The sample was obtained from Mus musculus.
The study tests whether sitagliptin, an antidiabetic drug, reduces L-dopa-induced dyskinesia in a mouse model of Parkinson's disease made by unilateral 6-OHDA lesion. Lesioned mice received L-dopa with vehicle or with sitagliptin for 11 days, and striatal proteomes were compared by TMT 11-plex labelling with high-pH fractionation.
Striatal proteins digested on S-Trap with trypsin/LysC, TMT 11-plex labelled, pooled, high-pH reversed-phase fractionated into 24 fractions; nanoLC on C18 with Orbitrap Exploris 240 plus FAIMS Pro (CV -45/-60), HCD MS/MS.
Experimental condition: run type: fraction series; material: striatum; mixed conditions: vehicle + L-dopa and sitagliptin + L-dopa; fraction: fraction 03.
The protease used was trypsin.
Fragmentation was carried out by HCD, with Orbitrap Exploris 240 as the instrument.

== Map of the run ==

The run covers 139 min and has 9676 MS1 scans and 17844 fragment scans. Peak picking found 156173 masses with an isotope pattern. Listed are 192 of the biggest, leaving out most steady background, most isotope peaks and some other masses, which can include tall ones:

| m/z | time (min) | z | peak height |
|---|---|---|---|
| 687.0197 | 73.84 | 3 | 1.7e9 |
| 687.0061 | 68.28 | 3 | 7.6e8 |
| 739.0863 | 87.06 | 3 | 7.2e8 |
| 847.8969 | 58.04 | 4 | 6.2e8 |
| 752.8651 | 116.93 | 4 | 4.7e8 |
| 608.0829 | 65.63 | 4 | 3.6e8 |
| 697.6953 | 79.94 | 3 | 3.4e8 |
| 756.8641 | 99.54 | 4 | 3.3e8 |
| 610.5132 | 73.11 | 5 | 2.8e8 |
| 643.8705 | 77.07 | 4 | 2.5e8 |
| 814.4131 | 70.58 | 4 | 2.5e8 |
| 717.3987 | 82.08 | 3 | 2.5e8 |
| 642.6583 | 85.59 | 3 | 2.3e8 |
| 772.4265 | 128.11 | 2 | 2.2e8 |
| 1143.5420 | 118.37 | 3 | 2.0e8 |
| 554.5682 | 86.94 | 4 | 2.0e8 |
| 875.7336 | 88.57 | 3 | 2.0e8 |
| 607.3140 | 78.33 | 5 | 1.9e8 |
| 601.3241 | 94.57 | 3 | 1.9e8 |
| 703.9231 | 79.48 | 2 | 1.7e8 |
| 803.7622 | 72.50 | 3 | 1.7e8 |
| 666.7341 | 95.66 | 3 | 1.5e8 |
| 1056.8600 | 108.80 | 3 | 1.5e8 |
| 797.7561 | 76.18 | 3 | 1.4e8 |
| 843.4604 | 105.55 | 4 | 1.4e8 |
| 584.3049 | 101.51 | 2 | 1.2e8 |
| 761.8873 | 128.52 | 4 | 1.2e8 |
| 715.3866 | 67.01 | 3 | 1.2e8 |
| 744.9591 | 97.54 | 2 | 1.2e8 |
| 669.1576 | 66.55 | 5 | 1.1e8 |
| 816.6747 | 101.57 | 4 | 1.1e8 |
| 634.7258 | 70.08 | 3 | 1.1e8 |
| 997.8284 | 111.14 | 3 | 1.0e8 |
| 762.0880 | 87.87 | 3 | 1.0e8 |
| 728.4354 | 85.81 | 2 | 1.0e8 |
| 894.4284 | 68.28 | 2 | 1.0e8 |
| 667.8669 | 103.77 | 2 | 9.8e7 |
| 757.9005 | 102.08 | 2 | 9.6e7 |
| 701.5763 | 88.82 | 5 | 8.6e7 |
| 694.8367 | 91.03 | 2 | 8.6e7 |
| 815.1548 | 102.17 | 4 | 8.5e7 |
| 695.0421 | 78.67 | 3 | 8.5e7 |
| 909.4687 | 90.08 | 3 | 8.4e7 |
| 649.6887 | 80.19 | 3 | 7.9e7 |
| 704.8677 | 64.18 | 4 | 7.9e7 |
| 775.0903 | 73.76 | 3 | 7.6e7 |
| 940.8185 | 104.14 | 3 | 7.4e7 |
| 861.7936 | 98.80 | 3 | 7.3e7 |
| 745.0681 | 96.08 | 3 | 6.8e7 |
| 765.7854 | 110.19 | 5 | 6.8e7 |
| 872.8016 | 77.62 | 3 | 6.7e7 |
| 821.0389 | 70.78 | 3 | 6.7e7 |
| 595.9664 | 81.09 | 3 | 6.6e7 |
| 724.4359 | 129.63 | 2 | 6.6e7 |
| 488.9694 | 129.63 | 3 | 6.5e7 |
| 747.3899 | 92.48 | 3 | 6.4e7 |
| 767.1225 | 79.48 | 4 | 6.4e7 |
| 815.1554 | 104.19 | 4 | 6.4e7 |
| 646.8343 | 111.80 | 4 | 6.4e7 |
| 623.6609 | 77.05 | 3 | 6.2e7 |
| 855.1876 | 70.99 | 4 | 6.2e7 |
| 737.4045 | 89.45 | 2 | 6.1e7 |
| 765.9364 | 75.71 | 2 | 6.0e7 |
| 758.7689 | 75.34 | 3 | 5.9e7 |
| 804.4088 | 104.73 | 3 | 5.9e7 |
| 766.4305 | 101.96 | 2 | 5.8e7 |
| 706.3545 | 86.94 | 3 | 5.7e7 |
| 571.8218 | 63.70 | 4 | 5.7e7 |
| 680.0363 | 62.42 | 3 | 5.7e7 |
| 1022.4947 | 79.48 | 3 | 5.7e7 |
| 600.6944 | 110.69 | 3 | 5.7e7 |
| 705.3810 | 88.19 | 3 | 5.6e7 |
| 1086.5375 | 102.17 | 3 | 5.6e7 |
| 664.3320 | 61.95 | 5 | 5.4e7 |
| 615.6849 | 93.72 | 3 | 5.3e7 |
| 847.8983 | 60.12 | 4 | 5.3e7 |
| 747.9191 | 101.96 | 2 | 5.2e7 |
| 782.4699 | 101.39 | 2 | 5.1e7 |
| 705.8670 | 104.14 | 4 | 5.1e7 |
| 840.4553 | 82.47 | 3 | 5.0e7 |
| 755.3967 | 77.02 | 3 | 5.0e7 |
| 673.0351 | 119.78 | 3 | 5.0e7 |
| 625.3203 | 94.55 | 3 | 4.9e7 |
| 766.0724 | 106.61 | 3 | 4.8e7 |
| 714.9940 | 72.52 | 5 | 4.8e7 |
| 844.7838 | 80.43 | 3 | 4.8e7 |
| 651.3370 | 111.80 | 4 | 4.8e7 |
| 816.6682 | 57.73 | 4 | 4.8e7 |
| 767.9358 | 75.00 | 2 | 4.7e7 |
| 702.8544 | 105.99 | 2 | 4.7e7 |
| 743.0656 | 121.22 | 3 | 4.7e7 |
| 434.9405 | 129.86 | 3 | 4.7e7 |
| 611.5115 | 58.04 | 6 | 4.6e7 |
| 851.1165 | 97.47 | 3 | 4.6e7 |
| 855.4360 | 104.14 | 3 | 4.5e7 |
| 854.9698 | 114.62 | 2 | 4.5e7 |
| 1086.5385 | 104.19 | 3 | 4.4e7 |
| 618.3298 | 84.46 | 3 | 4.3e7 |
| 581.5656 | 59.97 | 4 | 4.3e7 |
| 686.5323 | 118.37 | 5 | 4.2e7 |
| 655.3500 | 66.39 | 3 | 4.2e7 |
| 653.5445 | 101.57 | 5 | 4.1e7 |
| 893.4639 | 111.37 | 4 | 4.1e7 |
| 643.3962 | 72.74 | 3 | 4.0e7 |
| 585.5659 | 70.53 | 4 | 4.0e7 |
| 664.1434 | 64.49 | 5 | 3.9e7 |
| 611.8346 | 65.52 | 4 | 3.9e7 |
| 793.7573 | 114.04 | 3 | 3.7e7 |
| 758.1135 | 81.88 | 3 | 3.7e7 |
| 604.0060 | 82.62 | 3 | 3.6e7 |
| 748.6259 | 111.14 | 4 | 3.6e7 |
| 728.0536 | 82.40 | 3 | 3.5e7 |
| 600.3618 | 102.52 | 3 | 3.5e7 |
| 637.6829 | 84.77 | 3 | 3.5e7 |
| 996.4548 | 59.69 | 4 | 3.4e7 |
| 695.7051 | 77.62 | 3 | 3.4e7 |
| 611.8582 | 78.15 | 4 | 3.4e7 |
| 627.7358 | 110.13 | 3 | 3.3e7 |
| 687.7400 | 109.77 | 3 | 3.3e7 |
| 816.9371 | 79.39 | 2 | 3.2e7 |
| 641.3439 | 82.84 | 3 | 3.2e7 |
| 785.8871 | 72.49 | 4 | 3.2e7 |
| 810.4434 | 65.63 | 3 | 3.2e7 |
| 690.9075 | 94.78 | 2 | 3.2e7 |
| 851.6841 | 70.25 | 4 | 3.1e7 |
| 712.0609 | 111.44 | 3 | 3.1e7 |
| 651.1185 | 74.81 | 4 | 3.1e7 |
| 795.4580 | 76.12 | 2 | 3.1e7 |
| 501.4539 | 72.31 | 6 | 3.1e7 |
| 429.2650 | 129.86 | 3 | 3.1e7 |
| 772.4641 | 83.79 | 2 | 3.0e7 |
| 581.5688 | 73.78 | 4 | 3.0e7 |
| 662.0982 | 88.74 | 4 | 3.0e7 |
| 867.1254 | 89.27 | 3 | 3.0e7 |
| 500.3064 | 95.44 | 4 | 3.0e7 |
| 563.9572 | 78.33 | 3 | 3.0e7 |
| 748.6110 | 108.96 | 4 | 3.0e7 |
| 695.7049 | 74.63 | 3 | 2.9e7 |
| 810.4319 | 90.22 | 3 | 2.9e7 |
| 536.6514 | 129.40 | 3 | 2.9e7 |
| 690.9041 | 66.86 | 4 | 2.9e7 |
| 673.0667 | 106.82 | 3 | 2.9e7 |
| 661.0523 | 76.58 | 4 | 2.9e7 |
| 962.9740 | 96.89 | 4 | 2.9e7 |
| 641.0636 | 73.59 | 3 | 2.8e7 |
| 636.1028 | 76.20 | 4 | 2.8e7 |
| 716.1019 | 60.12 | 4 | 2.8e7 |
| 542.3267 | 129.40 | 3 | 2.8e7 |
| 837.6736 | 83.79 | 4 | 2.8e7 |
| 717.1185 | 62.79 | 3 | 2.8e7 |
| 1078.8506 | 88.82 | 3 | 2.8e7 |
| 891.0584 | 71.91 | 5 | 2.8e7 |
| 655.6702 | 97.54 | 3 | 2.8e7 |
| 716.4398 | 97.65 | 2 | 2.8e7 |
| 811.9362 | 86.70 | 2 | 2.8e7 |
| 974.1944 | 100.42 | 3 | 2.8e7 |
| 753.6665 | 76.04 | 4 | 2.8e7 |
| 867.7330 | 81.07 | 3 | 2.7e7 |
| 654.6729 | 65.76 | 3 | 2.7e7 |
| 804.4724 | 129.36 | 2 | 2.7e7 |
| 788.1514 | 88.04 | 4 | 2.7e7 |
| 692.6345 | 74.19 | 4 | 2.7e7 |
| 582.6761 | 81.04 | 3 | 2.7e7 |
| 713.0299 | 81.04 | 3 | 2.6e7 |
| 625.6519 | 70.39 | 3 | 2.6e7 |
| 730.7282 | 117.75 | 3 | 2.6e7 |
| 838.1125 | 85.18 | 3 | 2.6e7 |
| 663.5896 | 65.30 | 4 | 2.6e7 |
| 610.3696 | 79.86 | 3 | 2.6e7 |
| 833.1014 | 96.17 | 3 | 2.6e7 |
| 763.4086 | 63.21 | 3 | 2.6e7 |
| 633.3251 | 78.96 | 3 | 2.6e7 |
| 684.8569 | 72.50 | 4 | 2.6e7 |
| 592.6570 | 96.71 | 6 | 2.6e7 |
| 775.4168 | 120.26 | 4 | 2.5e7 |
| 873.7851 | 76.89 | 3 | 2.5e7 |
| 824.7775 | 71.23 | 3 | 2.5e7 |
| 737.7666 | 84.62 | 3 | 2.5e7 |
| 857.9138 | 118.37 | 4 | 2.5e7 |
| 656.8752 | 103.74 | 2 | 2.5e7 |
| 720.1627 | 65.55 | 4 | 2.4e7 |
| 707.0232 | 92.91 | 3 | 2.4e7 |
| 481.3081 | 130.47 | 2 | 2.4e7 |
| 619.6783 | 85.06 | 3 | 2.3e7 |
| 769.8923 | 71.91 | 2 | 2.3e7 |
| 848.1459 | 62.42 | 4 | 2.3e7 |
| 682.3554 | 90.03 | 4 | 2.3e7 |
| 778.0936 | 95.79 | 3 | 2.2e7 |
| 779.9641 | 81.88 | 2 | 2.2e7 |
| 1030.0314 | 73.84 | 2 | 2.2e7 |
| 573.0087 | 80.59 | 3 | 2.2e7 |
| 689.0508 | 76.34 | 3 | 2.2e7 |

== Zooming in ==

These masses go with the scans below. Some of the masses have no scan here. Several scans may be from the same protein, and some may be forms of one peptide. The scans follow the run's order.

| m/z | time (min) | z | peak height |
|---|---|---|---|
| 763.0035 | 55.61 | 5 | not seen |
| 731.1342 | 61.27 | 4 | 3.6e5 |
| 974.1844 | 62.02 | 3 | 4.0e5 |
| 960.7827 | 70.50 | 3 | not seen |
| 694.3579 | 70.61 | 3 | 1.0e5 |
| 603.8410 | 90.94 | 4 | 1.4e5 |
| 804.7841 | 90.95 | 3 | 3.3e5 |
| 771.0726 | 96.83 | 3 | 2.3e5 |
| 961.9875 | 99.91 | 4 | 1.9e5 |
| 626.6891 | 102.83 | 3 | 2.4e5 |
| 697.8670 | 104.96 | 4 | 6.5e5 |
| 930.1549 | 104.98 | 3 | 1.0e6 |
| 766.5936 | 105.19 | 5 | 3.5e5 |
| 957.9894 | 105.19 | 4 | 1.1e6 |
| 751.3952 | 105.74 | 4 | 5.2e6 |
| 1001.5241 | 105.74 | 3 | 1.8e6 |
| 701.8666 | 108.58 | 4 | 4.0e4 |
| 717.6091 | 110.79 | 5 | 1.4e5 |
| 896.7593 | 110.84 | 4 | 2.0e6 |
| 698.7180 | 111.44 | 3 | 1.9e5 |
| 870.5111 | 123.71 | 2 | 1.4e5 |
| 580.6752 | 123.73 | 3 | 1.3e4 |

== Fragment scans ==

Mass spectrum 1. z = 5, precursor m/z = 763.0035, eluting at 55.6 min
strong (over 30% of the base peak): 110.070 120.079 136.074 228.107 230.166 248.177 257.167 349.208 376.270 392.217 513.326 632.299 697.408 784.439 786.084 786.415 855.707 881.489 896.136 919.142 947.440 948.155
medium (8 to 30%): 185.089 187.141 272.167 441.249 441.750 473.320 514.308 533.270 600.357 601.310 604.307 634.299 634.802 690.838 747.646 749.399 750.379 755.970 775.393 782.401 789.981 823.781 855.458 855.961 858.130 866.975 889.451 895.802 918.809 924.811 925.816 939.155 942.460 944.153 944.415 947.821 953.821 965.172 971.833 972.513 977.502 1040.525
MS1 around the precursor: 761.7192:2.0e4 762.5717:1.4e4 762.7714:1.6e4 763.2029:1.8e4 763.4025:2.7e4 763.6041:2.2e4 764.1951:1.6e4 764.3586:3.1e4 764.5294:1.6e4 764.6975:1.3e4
Interpretation: [+229.1629]-SSELEGDTITLK[+229.1629]PRPSADLTNSSAPSPSHK[+229.1629] as its M+1 isotope (60%) / [+229.1629]-SSELEGDTITLK[+229.1629]PRPSADLTN[+0.9840]SSAPSPSHK[+229.1629] (20%)
From: Serine/threonine-protein kinase MARK2 (Mark2, Q05512), if the peptide is right
Peak labels (top candidate): 110.070 imm(H) | 786.415 b18+++ M+1 | 230.166 intact tag | 349.208 y4++ | 697.408 y4 | 376.270 y1 | 257.167 y2++ | 513.326 y2 | 947.440 b7 | 786.084 b18+++ | 784.439 y5 | 881.489 y6 | 533.270 b3 | 600.357 y3 | 775.393 b5 | 441.750 y6++ M+1 | 823.781 b19+++ | 866.975 b12++ | 441.249 y6++

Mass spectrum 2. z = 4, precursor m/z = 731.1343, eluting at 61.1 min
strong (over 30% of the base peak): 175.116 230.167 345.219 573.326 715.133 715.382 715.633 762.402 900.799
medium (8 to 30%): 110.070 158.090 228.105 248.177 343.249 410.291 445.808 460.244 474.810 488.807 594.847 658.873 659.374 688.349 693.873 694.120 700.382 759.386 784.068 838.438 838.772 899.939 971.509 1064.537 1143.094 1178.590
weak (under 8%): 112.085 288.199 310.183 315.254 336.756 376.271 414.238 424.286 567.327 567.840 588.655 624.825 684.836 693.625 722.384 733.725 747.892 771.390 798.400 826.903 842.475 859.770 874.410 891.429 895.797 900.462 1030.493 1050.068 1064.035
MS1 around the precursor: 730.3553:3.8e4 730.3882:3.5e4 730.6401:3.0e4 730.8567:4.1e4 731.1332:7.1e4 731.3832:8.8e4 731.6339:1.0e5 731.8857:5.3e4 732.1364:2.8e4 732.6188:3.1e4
Interpretation: [+229.1629]-IK[+229.1629]FEM[+15.9949]EQNLRQGVDADIN[+0.9840]GLR (99%)
From: Keratin, type I cytoskeletal 9 (KRT9, P35527, Homo sapiens) (or a close relative), a common contaminant
Peak labels: 345.219 y3 | 715.382 precursor-CH4SO++++ M+1 | 715.633 precursor-CH4SO++++ M+2 | 573.326 y5 | 715.133 precursor-CH4SO++++ | 230.167 intact tag | 175.116 y1 | 460.244 y4 | 759.386 y7 | 488.807 b4++ | 688.349 y6 | 158.090 y1-NH3 | 343.249 b1 | 899.939 y16++ | 747.892 b8++ | 1030.493 y10 | 288.199 y2 | 874.410 y8 | 315.254 a1 | 826.903 y15-NH3++ | 424.286 b3++ | 891.429 y16-NH3++ | 771.390 y14++ | 859.770 b18+++ | 588.655 b10+++ | 112.085 imm(R-NH3)

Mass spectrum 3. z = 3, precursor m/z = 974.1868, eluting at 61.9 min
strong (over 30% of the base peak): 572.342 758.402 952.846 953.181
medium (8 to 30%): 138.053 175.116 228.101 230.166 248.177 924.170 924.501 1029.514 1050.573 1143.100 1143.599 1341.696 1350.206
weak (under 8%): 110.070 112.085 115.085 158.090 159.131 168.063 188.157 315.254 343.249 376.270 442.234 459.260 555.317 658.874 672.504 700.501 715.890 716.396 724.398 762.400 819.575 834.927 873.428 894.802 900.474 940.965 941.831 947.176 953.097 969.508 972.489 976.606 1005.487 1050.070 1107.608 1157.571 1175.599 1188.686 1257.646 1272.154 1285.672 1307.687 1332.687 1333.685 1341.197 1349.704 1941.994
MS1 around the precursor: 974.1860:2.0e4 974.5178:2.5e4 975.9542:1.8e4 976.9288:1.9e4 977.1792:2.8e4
Against scan 2, this peptide measures about 0.97 Da lighter. Shared peaks include scan 2's b1 and y1. Shifted by that mass: that scan's y5 to 572.342, y7 to 758.402, y8 to 873.428, y10 to 1029.514.
Interpretation: [+229.1629]-IK[+229.1629]FEM[+15.9949]EQNLRQGVDADINGLR (90%)
From: Keratin, type I cytoskeletal 9 (KRT9, P35527, Homo sapiens) (or a close relative), a common contaminant
Peak labels: 953.181 precursor-CH4SO+++ M+1 | 572.342 y5 | 758.402 y7 | 952.846 precursor-CH4SO+++ | 175.116 y1 | 230.166 intact tag | 1029.514 y10 | 1157.571 y11 | 976.606 b4 | 834.927 y15++ | 442.234 y4-NH3 | 700.501 b2 | 819.575 a3 | 343.249 b1 | 315.254 a1 | 873.428 y8 | 1188.686 b6-CH4SO | 158.090 y1-NH3 | 112.085 imm(R-NH3) | 672.504 a2 | 555.317 y5-NH3 | 459.260 y4 | 972.489 y9

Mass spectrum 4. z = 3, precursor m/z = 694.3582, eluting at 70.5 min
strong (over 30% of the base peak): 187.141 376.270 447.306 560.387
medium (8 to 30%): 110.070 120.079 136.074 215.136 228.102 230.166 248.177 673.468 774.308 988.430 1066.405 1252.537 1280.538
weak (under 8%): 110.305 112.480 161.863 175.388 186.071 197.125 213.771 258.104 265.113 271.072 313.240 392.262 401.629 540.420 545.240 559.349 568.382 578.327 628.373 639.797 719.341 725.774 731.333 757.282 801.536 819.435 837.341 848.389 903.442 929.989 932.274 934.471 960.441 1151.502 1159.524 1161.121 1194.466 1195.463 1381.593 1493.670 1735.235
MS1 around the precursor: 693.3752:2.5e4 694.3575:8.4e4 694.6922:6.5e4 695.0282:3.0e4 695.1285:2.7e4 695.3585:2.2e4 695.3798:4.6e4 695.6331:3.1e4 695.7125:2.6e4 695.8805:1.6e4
Interpretation: TLNDMRQEYEQLIAK[+229.1629] (99%)
From: Keratin, type I cytoskeletal 9 (KRT9, P35527, Homo sapiens) (or a close relative), a common contaminant
Peak labels: 447.306 y2 | 560.387 y3 | 187.141 a2 | 376.270 y1 | 136.074 imm(Y) | 230.166 intact tag | 988.430 b8 | 673.468 y4 | 215.136 b2 | 1280.538 b10 | 1252.537 a10 | 960.441 a8 | 258.104 int QE | 197.125 b2-H2O | 819.435 y11++ | 1151.502 b9 | 731.333 b6 | 545.240 int MRQE

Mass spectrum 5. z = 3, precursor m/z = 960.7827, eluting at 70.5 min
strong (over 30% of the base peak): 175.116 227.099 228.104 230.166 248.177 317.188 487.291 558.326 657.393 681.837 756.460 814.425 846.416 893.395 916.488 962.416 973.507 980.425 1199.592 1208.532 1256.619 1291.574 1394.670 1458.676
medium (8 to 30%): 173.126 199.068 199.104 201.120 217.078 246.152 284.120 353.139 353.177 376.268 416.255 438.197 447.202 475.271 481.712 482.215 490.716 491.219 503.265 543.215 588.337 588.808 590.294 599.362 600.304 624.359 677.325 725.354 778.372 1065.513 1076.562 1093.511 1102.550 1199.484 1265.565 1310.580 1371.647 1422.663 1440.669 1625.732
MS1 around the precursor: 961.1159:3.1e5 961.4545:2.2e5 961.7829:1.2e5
Interpretation: unidentified

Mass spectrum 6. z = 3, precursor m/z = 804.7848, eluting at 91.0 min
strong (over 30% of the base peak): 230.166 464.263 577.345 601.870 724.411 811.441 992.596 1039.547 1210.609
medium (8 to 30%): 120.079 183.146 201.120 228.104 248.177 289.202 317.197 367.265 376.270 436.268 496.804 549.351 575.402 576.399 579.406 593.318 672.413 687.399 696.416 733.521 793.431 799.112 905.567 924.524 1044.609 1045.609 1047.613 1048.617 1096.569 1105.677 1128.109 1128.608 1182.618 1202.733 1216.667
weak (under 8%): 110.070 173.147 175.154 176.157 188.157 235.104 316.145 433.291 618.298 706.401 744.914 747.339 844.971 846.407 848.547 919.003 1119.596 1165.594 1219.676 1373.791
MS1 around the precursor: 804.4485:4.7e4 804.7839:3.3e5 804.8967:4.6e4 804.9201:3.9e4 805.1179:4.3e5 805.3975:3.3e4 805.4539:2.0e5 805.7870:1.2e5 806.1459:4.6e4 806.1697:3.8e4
Interpretation: [+229.1629]-SFLFSLDGNPLSGDK[+229.1629]K[+229.1629] (99%)
From: Sodium channel protein type 3 subunit alpha (Scn3a, A2ASI5)
Peak labels: 230.166 intact tag | 577.345 b3 | 601.870 y7++ | 724.411 b4 | 811.441 b5 | 992.596 y5 | 464.263 b2 | 1039.547 b7 | 1210.609 b9 | 367.265 y2++ | 733.521 y2 | 1202.733 y7 | 376.270 y1 | 687.399 y9++ | 120.079 imm(F) | 317.197 b1 | 905.567 y4 | 793.431 b5-H2O | 436.268 a2 | 549.351 a3 | 1096.569 b8 | 924.524 b6 | 289.202 a1 | 496.804 y5++ | 696.416 a4 | 1105.677 y6 | 799.112 precursor-NH3+++ | 1182.618 a9 | 201.120 int SL | 316.145 int SLD | 235.104 int FS | 844.971 y12++ | 1373.791 y9 | 744.914 y10++ | 848.547 y3 | 706.401 b4-H2O

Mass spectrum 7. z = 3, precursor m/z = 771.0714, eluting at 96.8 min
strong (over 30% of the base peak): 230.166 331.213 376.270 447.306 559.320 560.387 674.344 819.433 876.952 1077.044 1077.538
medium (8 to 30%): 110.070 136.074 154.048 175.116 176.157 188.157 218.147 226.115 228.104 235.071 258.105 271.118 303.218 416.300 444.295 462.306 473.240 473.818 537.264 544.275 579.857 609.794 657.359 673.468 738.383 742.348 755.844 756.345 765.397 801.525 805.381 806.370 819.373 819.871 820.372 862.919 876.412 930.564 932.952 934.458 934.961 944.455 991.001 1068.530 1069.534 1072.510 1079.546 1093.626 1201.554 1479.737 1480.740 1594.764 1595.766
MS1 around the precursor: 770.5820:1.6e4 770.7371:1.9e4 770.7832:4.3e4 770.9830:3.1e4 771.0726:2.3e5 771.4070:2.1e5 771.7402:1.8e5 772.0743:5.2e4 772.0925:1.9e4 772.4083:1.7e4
Against scan 4, the neutral mass is about 230.14 Da heavier. Shared peaks include that scan's y1, y2, y3, y4 and y11++.
Interpretation: [+229.1629]-TLN[+0.9840]DMRQEYEQLIAK[+229.1629] (99%)
From: Keratin, type I cytoskeletal 9 (KRT9, P35527, Homo sapiens) (or a close relative), a common contaminant
Peak labels: 230.166 intact tag | 819.433 y11++ | 674.344 b4 | 559.320 b3 | 447.306 y2 | 560.387 y3 | 876.952 y12++ | 376.270 y1 | 331.213 b1 | 876.412 b12++ | 673.468 y4 | 444.295 b2 | 934.961 y13++ M+1 | 756.345 b10++ M+1 | 820.372 b11++ M+1 | 801.525 y5 | 819.871 b11++ | 755.844 b10++ | 1093.626 y7 | 1201.554 b8-NH3 | 136.074 imm(Y) | 805.381 b5 | 258.105 int QE | 930.564 y6 | 416.300 a2 | 765.397 precursor-NH3+++ | 1072.510 b7-NH3 | 934.458 y13++ | 609.794 b8++ | 944.455 b6-NH3 | 303.218 a1 | 932.952 b13++ | 991.001 y14++

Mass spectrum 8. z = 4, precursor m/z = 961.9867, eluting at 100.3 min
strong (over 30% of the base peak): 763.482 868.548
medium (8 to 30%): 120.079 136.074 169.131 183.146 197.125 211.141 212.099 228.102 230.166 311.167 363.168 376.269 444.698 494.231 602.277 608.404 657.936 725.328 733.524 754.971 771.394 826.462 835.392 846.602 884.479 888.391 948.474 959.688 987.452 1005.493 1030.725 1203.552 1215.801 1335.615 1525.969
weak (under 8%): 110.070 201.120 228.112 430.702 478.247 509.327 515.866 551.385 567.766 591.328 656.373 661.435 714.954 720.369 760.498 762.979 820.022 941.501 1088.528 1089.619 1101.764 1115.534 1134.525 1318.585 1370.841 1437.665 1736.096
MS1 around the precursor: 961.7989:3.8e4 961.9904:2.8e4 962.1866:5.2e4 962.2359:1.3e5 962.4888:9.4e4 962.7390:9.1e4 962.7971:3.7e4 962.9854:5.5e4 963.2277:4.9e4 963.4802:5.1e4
Interpretation: [+229.1629]-TM[+15.9949]LEDLGM[+15.9949]DDEGDDDPVPLPNVNAAILK[+229.1629]K[+229.1629] (99%)
From: S-phase kinase-associated protein 1 (Skp1, Q9WTX5)
Peak labels: 763.482 y10++ | 868.548 y12++ | 835.392 b5 | 771.394 b5-CH4SO | 212.099 int PN | 608.404 y7++ | 948.474 b6 | 657.936 y8++ | 1215.801 y7 | 183.146 int PL-CO | 846.602 y3 | 376.269 y1 | 230.166 intact tag | 1005.493 b7 | 311.167 int PNV | 1203.552 b9-CH4SO | 169.131 int PV-CO | 211.141 int PL | 1030.725 y5 | 959.688 y4 | 1525.969 y10 | 884.479 b6-CH4SO | 733.524 y2 | 197.125 int PV | 754.971 y10-NH3++ | 714.954 y9++ | 551.385 y6++ | 720.369 b4 | 509.327 y10+++ | 515.866 y5++ | 820.022 y11++ | 1101.764 y6 | 941.501 b7-CH4SO | 591.328 b3 | 1088.528 b8-CH4SO | 656.373 b4-CH4SO | 1318.585 b10-CH4SO | 1134.525 b8-H2O | 478.247 b2 | 1736.096 y12

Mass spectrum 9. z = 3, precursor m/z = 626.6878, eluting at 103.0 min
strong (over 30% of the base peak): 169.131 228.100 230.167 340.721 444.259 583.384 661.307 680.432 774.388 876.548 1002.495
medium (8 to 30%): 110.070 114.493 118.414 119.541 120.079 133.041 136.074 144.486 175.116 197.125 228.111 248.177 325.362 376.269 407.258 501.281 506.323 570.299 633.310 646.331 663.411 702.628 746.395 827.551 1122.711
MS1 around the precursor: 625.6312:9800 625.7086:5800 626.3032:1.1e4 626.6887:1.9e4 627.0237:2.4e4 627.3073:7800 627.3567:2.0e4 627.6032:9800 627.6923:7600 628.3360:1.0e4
Interpretation: none found

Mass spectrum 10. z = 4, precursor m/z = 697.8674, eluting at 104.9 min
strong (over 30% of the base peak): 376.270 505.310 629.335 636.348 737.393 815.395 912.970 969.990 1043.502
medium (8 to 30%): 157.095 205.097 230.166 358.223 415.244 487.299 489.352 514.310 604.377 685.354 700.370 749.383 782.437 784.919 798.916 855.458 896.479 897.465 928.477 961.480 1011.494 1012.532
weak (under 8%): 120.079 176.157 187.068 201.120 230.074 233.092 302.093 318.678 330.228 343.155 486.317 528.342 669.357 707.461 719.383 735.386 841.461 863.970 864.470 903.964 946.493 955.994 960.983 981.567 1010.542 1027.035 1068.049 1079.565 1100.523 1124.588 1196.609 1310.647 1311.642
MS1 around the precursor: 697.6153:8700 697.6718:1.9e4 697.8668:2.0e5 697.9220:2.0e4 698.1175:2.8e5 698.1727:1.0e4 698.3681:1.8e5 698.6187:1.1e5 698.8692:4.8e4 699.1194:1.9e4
Interpretation: [+229.1629]-QGVDADIN[+0.9840]GLRQVLDNLTMEK[+229.1629] (99%)
From: Keratin, type I cytoskeletal 9 (KRT9, P35527, Homo sapiens) (or a close relative), a common contaminant
Peak labels: 505.310 y2 | 815.395 b6 | 636.348 y3 | 737.393 y4 | 912.970 b15++ | 376.270 y1 | 969.990 b16++ | 629.335 b4 | 1043.502 b8 | 230.166 intact tag | 749.383 b12++ | 798.916 b13++ | 514.310 b3 | 205.097 int TM-CO | 928.477 b7 | 358.223 b1 | 487.299 y2-H2O | 157.095 int GV | 700.370 b5 | 855.458 b14++ | 685.354 b11++ | 415.244 b2 | 961.480 b16-NH3++ | 233.092 int TM | 230.074 int DN | 864.470 y13-H2O++ | 486.317 a3 | 1068.049 b18-H2O++ | 330.228 a1 | 960.983 b16-H2O++ | 719.383 y4-H2O | 903.964 b15-H2O++ | 187.068 int DA | 1100.523 b9 | 318.678 y3++ | 302.093 int DAD | 343.155 int LDN

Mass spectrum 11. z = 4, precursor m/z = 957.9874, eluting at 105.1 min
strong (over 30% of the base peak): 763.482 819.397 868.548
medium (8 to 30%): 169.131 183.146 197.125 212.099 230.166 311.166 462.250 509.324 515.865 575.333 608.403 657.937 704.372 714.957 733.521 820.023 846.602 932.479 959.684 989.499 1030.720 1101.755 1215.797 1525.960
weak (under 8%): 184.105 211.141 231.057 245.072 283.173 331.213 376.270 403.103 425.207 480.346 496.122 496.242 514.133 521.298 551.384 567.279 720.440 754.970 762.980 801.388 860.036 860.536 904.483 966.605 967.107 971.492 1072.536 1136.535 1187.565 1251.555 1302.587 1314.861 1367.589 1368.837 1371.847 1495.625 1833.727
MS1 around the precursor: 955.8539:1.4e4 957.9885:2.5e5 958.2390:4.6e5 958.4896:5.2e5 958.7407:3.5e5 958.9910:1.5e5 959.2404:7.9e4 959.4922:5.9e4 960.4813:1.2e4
Compared with scan 8, this peptide measures about 16.00 Da lighter. Shared peaks include that scan's y7++, y8++, y9++, y10, y10++, y10+++, y11++ and y12++. Moved by the same mass: scan 8's b2 to 462.250, b3 to 575.333, b4 to 704.372, b5 to 819.397, b6 to 932.479.
Interpretation: [+229.1629]-TMLEDLGM[+15.9949]DDEGDDDPVPLPNVNAAILK[+229.1629]K[+229.1629] (99%)
From: S-phase kinase-associated protein 1 (Skp1, Q9WTX5)
Peak labels: 763.482 y10++ | 819.397 b5 | 868.548 y12++ | 932.479 b6 | 212.099 int PN | 704.372 b4 | 989.499 b7 | 169.131 int PV-CO | 608.403 y7++ | 183.146 int PL-CO | 846.602 y3 | 657.937 y8++ | 1215.797 y7 | 575.333 b3 | 959.684 y4 | 509.324 y10+++ | 311.166 int PNV | 1030.720 y5 | 733.521 y2 | 1525.960 y10 | 462.250 b2 | 230.166 intact tag | 714.957 y9++ | 515.865 y5++ | 197.125 int PV | 820.023 y11++ | 1101.755 y6 | 551.384 y6++ | 211.141 int PL | 376.270 y1 | 754.970 y10-NH3++ | 1136.535 b8 | 480.346 y4++ | 1302.587 b10-CH4SO | 331.213 b1 | 860.536 y12-NH3++ M+1 | 1187.565 b9-CH4SO | 496.242 int PNVNA | 1251.555 b9 | 403.103 int GDDD | 904.483 a6 | 1072.536 b8-CH4SO | 971.492 b7-H2O | 231.057 int DD | 967.107 y14++ M+1 | 425.207 int PNVN | 860.036 y12-NH3++ | 1314.861 y8 | 1833.727 b15-CH4SO | 521.298 int PLPNV | 801.388 b5-H2O | 1495.625 b11 | 245.072 int ED | 966.605 y14++ | 184.105 int PN-CO | 567.279 int PNVNAA

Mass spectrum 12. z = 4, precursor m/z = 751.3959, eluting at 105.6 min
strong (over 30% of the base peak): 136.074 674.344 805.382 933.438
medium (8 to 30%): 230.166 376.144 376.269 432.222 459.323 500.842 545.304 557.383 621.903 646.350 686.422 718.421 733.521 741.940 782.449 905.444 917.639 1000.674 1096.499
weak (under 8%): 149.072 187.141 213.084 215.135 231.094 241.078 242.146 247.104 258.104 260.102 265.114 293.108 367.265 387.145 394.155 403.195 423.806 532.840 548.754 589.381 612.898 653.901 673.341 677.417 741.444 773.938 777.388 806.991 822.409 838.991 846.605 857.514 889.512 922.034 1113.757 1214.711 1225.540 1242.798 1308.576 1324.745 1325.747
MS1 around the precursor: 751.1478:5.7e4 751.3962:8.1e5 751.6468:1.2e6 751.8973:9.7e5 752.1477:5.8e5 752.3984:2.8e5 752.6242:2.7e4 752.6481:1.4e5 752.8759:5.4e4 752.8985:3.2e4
Interpretation: [+229.1629]-SDLEMQYETLQEELM[+15.9949]ALK[+229.1629]K[+229.1629] (99%)
From: Keratin, type I cytoskeletal 9 (KRT9, P35527, Homo sapiens) (or a close relative), a common contaminant
Peak labels: 674.344 b4 | 933.438 b6 | 136.074 imm(Y) | 805.382 b5 | 686.422 y8-CH4SO++ | 432.222 b2 | 545.304 b3 | 621.903 y7-CH4SO++ | 557.383 y6-CH4SO++ | 230.166 intact tag | 459.323 y4++ | 500.842 y5-CH4SO++ | 718.421 y8++ | 376.269 y1 | 782.449 y9++ | 905.444 a6 | 1000.674 y5-CH4SO | 1096.499 b7 | 646.350 a4 | 917.639 y4 | 733.521 y2 | 376.144 int YET-H2O | 293.108 int YE | 1225.540 b8 | 806.991 y10-CH4SO++ | 653.901 y7++ | 213.084 int ET-H2O | 532.840 y5++ | 367.265 y2++ | 423.806 y3++ | 857.514 y11-CH4SO++ | 187.141 int TL-CO | 589.381 y6++ | 260.102 int MQ | 777.388 a5 | 773.938 y9-NH3++ | 1308.576 b9-H2O | 846.605 y3 | 258.104 int QE | 889.512 y11++ | 265.114 int YE-CO | 1113.757 y6-CH4SO | 242.146 int LQ | 215.135 int TL | 387.145 int QEE | 394.155 int YET | 838.991 y10++ | 231.094 int ET | 1242.798 y7-CH4SO

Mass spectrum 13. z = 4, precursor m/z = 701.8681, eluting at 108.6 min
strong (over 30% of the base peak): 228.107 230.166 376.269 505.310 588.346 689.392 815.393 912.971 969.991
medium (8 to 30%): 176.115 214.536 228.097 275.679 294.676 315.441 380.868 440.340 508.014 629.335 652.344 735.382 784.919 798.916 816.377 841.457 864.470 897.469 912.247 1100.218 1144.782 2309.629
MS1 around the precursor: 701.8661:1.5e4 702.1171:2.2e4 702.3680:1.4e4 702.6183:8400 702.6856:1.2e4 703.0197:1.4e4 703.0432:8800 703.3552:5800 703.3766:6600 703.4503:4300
Compared with scan 10, the neutral mass is about 16.00 Da heavier. Shared peaks include that scan's b4, b6, b13++, b15++, b16++, y1 and y2. Shifted by that mass: that scan's y3 to 652.344.
Interpretation: [+229.1629]-QGVDADIN[+0.9840]GLRQVLDNLTM[+15.9949]EK[+229.1629] (75%)
From: Keratin, type I cytoskeletal 9 (KRT9, P35527, Homo sapiens) (or a close relative), a common contaminant, if the peptide is right
Peak labels: 969.991 b16++ | 376.269 y1 | 912.971 b15++ | 505.310 y2 | 230.166 intact tag | 588.346 y3-CH4SO | 689.392 y4-CH4SO | 815.393 b6 | 629.335 b4 | 798.916 b13++ | 652.344 y3 | 735.382 y4-H2O

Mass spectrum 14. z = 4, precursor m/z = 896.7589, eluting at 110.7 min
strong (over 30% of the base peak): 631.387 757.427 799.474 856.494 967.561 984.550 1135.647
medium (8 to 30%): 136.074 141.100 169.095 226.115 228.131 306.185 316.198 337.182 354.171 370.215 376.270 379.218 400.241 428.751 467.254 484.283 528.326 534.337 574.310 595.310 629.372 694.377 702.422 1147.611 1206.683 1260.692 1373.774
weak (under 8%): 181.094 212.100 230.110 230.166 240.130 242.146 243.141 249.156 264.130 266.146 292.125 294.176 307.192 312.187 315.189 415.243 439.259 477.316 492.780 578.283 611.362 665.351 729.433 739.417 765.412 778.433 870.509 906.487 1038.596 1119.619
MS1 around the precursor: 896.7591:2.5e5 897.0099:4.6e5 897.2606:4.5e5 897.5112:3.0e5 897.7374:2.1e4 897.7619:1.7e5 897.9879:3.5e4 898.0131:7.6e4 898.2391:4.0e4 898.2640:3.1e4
Interpretation: [+229.1629]-AGGITQVQYILPTLPQQLQVAPAPAPAPGTK[+229.1629] (99%)
From: Protein capicua homolog (Cic, Q924A2)
Peak labels: 631.387 y4 | 757.427 b6 | 799.474 y6 | 984.550 b8 | 967.561 y8 | 1135.647 y10 | 856.494 b7 | 136.074 imm(Y) | 528.326 b4 | 354.171 int PQQ | 1147.611 b9 | 169.095 int AP | 629.372 b5 | 1260.692 b10 | 316.198 y4++ | 595.310 int PQQLQ | 467.254 int LPQQ | 226.115 int PQ | 1373.774 b11 | 228.131 int QV | 337.182 int APAP | 141.100 int AP-CO | 484.283 y8++ | 1206.683 y11 | 694.377 int PQQLQV | 376.270 y1 | 400.241 y6++ | 534.337 y3 | 702.422 y5 | 266.146 int PAP | 230.166 intact tag | 294.176 int LPT-H2O | 870.509 y7 | 611.362 b5-H2O | 665.351 int PTLPQQ | 1038.596 y9 | 477.316 y2 | 240.130 int APA | 415.243 b3 | 729.433 a6 | 230.110 int TQ | 1119.619 a9 | 212.100 int TQ-H2O | 739.417 b6-H2O | 242.146 int QL | 312.187 int LPT | 292.125 int QY | 307.192 y4-H2O++ | 264.130 int QY-CO

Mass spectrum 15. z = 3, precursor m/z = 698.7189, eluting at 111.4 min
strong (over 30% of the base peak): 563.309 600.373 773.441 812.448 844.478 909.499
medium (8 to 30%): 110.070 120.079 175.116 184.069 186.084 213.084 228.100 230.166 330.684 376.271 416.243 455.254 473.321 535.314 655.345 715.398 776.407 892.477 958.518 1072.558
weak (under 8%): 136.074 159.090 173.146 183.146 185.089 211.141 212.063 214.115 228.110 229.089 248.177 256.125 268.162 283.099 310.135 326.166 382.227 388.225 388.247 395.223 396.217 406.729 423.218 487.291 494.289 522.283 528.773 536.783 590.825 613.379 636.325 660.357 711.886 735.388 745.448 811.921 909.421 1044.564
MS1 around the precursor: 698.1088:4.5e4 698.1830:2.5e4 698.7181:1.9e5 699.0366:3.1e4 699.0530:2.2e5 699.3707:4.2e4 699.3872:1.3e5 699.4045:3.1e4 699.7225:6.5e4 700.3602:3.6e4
Interpretation: [+229.1629]-WFPLANNLPPDLVNVR (99%)
From: Kelch-like protein 42 (Klhl42, Q8BFQ9)
Peak labels: 563.309 b2 | 909.499 y8 | 600.373 y5 | 812.448 y7 | 773.441 b4 | 844.478 b5 | 416.243 b1 | 230.166 intact tag | 120.079 imm(F) | 715.398 y6 | 1072.558 b7 | 958.518 b6 | 213.084 int PD | 892.477 y8-NH3 | 175.116 y1 | 535.314 a2 | 455.254 y8++ | 186.084 int AN | 183.146 int PL-CO | 745.448 a4 | 310.135 int PPD | 423.218 int LPPD | 326.166 int PDL | 406.729 y7++ | 388.225 y3 | 1044.564 a7 | 388.247 a1 | 660.357 b3 | 159.090 imm(W) | 487.291 y4 | 636.325 int PPDLVN | 214.115 int VN | 211.141 int PL | 396.217 int PLAN | 185.089 int PD-CO | 229.089 int NN | 522.283 int PPDLV

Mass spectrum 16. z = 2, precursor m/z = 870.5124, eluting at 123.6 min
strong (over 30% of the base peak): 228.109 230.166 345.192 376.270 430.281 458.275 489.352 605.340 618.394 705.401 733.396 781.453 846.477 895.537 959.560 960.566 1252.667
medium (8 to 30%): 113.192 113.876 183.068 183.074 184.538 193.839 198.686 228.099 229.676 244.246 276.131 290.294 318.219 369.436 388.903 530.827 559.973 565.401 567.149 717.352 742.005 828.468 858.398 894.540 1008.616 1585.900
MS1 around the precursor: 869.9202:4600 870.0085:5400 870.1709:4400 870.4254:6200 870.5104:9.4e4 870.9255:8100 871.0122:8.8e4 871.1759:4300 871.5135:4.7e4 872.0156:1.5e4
Interpretation: [+229.1629]-DLFQLIYELK[+229.1629] (99%)
From: Disabled homolog 1 (Dab1, P97318)
Peak labels: 230.166 intact tag | 733.396 b4 | 376.270 y1 | 345.192 b1 | 846.477 b5 | 489.352 y2 | 605.340 b3 | 458.275 b2 | 781.453 y4 | 960.566 b6 M+1 | 705.401 a4 | 959.560 b6 | 430.281 a2 | 618.394 y3 | 894.540 y5 | 276.131 int FQ | 828.468 b5-H2O

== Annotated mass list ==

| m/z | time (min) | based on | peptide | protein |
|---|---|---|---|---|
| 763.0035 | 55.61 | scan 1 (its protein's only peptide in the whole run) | [+229.1629]-SSELEGDTITLK[+229.1629]PRPSADLTNSSAPSPSHK[+229.1629] as its M+1 isotope (uncertain) | Mark2, if the peptide is right (rests on one peptide) |
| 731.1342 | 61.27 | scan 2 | [+229.1629]-IK[+229.1629]FEM[+15.9949]EQNLRQGVDADIN[+0.9840]GLR | KRT9 of Homo sapiens (or a close relative), a contaminant |
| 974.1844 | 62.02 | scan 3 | [+229.1629]-IK[+229.1629]FEM[+15.9949]EQNLRQGVDADINGLR | KRT9 of Homo sapiens (or a close relative), a contaminant |
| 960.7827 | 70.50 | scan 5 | unknown | - |
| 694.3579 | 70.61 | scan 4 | TLNDMRQEYEQLIAK[+229.1629] | KRT9 of Homo sapiens (or a close relative), a contaminant |
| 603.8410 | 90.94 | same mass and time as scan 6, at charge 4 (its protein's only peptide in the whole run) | [+229.1629]-SFLFSLDGNPLSGDK[+229.1629]K[+229.1629] | Scn3a (rests on one peptide) |
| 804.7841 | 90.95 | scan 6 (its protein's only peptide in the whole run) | [+229.1629]-SFLFSLDGNPLSGDK[+229.1629]K[+229.1629] | Scn3a (rests on one peptide) |
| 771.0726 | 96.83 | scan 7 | [+229.1629]-TLN[+0.9840]DMRQEYEQLIAK[+229.1629] | KRT9 of Homo sapiens (or a close relative), a contaminant |
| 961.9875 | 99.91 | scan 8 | [+229.1629]-TM[+15.9949]LEDLGM[+15.9949]DDEGDDDPVPLPNVNAAILK[+229.1629]K[+229.1629] | Skp1 |
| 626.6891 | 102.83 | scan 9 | unknown | - |
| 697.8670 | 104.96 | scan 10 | [+229.1629]-QGVDADIN[+0.9840]GLRQVLDNLTMEK[+229.1629] | KRT9 of Homo sapiens (or a close relative), a contaminant |
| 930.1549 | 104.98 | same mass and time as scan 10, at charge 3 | [+229.1629]-QGVDADIN[+0.9840]GLRQVLDNLTMEK[+229.1629] | KRT9 of Homo sapiens (or a close relative), a contaminant |
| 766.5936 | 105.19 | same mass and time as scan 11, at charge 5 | [+229.1629]-TMLEDLGM[+15.9949]DDEGDDDPVPLPNVNAAILK[+229.1629]K[+229.1629] | Skp1 |
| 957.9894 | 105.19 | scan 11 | [+229.1629]-TMLEDLGM[+15.9949]DDEGDDDPVPLPNVNAAILK[+229.1629]K[+229.1629] | Skp1 |
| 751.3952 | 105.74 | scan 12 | [+229.1629]-SDLEMQYETLQEELM[+15.9949]ALK[+229.1629]K[+229.1629] | KRT9 of Homo sapiens (or a close relative), a contaminant |
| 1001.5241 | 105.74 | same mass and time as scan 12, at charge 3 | [+229.1629]-SDLEMQYETLQEELM[+15.9949]ALK[+229.1629]K[+229.1629] | KRT9 of Homo sapiens (or a close relative), a contaminant |
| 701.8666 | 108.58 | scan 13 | [+229.1629]-QGVDADIN[+0.9840]GLRQVLDNLTM[+15.9949]EK[+229.1629] (uncertain) | KRT9 of Homo sapiens (or a close relative), a contaminant, if the peptide is right |
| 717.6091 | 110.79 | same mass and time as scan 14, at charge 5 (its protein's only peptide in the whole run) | [+229.1629]-AGGITQVQYILPTLPQQLQVAPAPAPAPGTK[+229.1629] | Cic (rests on one peptide) |
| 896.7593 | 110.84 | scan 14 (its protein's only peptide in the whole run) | [+229.1629]-AGGITQVQYILPTLPQQLQVAPAPAPAPGTK[+229.1629] | Cic (rests on one peptide) |
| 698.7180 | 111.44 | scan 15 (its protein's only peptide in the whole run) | [+229.1629]-WFPLANNLPPDLVNVR | Klhl42 (rests on one peptide) |
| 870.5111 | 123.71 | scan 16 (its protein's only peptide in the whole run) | [+229.1629]-DLFQLIYELK[+229.1629] | Dab1 (rests on one peptide) |
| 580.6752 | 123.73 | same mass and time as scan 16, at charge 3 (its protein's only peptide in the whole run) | [+229.1629]-DLFQLIYELK[+229.1629] | Dab1 (rests on one peptide) |

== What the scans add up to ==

- Scans 2, 3, 4, 7, 10 and 12: 4 peptides of Keratin, type I cytoskeletal 9 (KRT9, P35527, Homo sapiens), a common contaminant. These scans cover residues 241-290 and 322-336 of its 623 residues. Scan 13 may belong here too.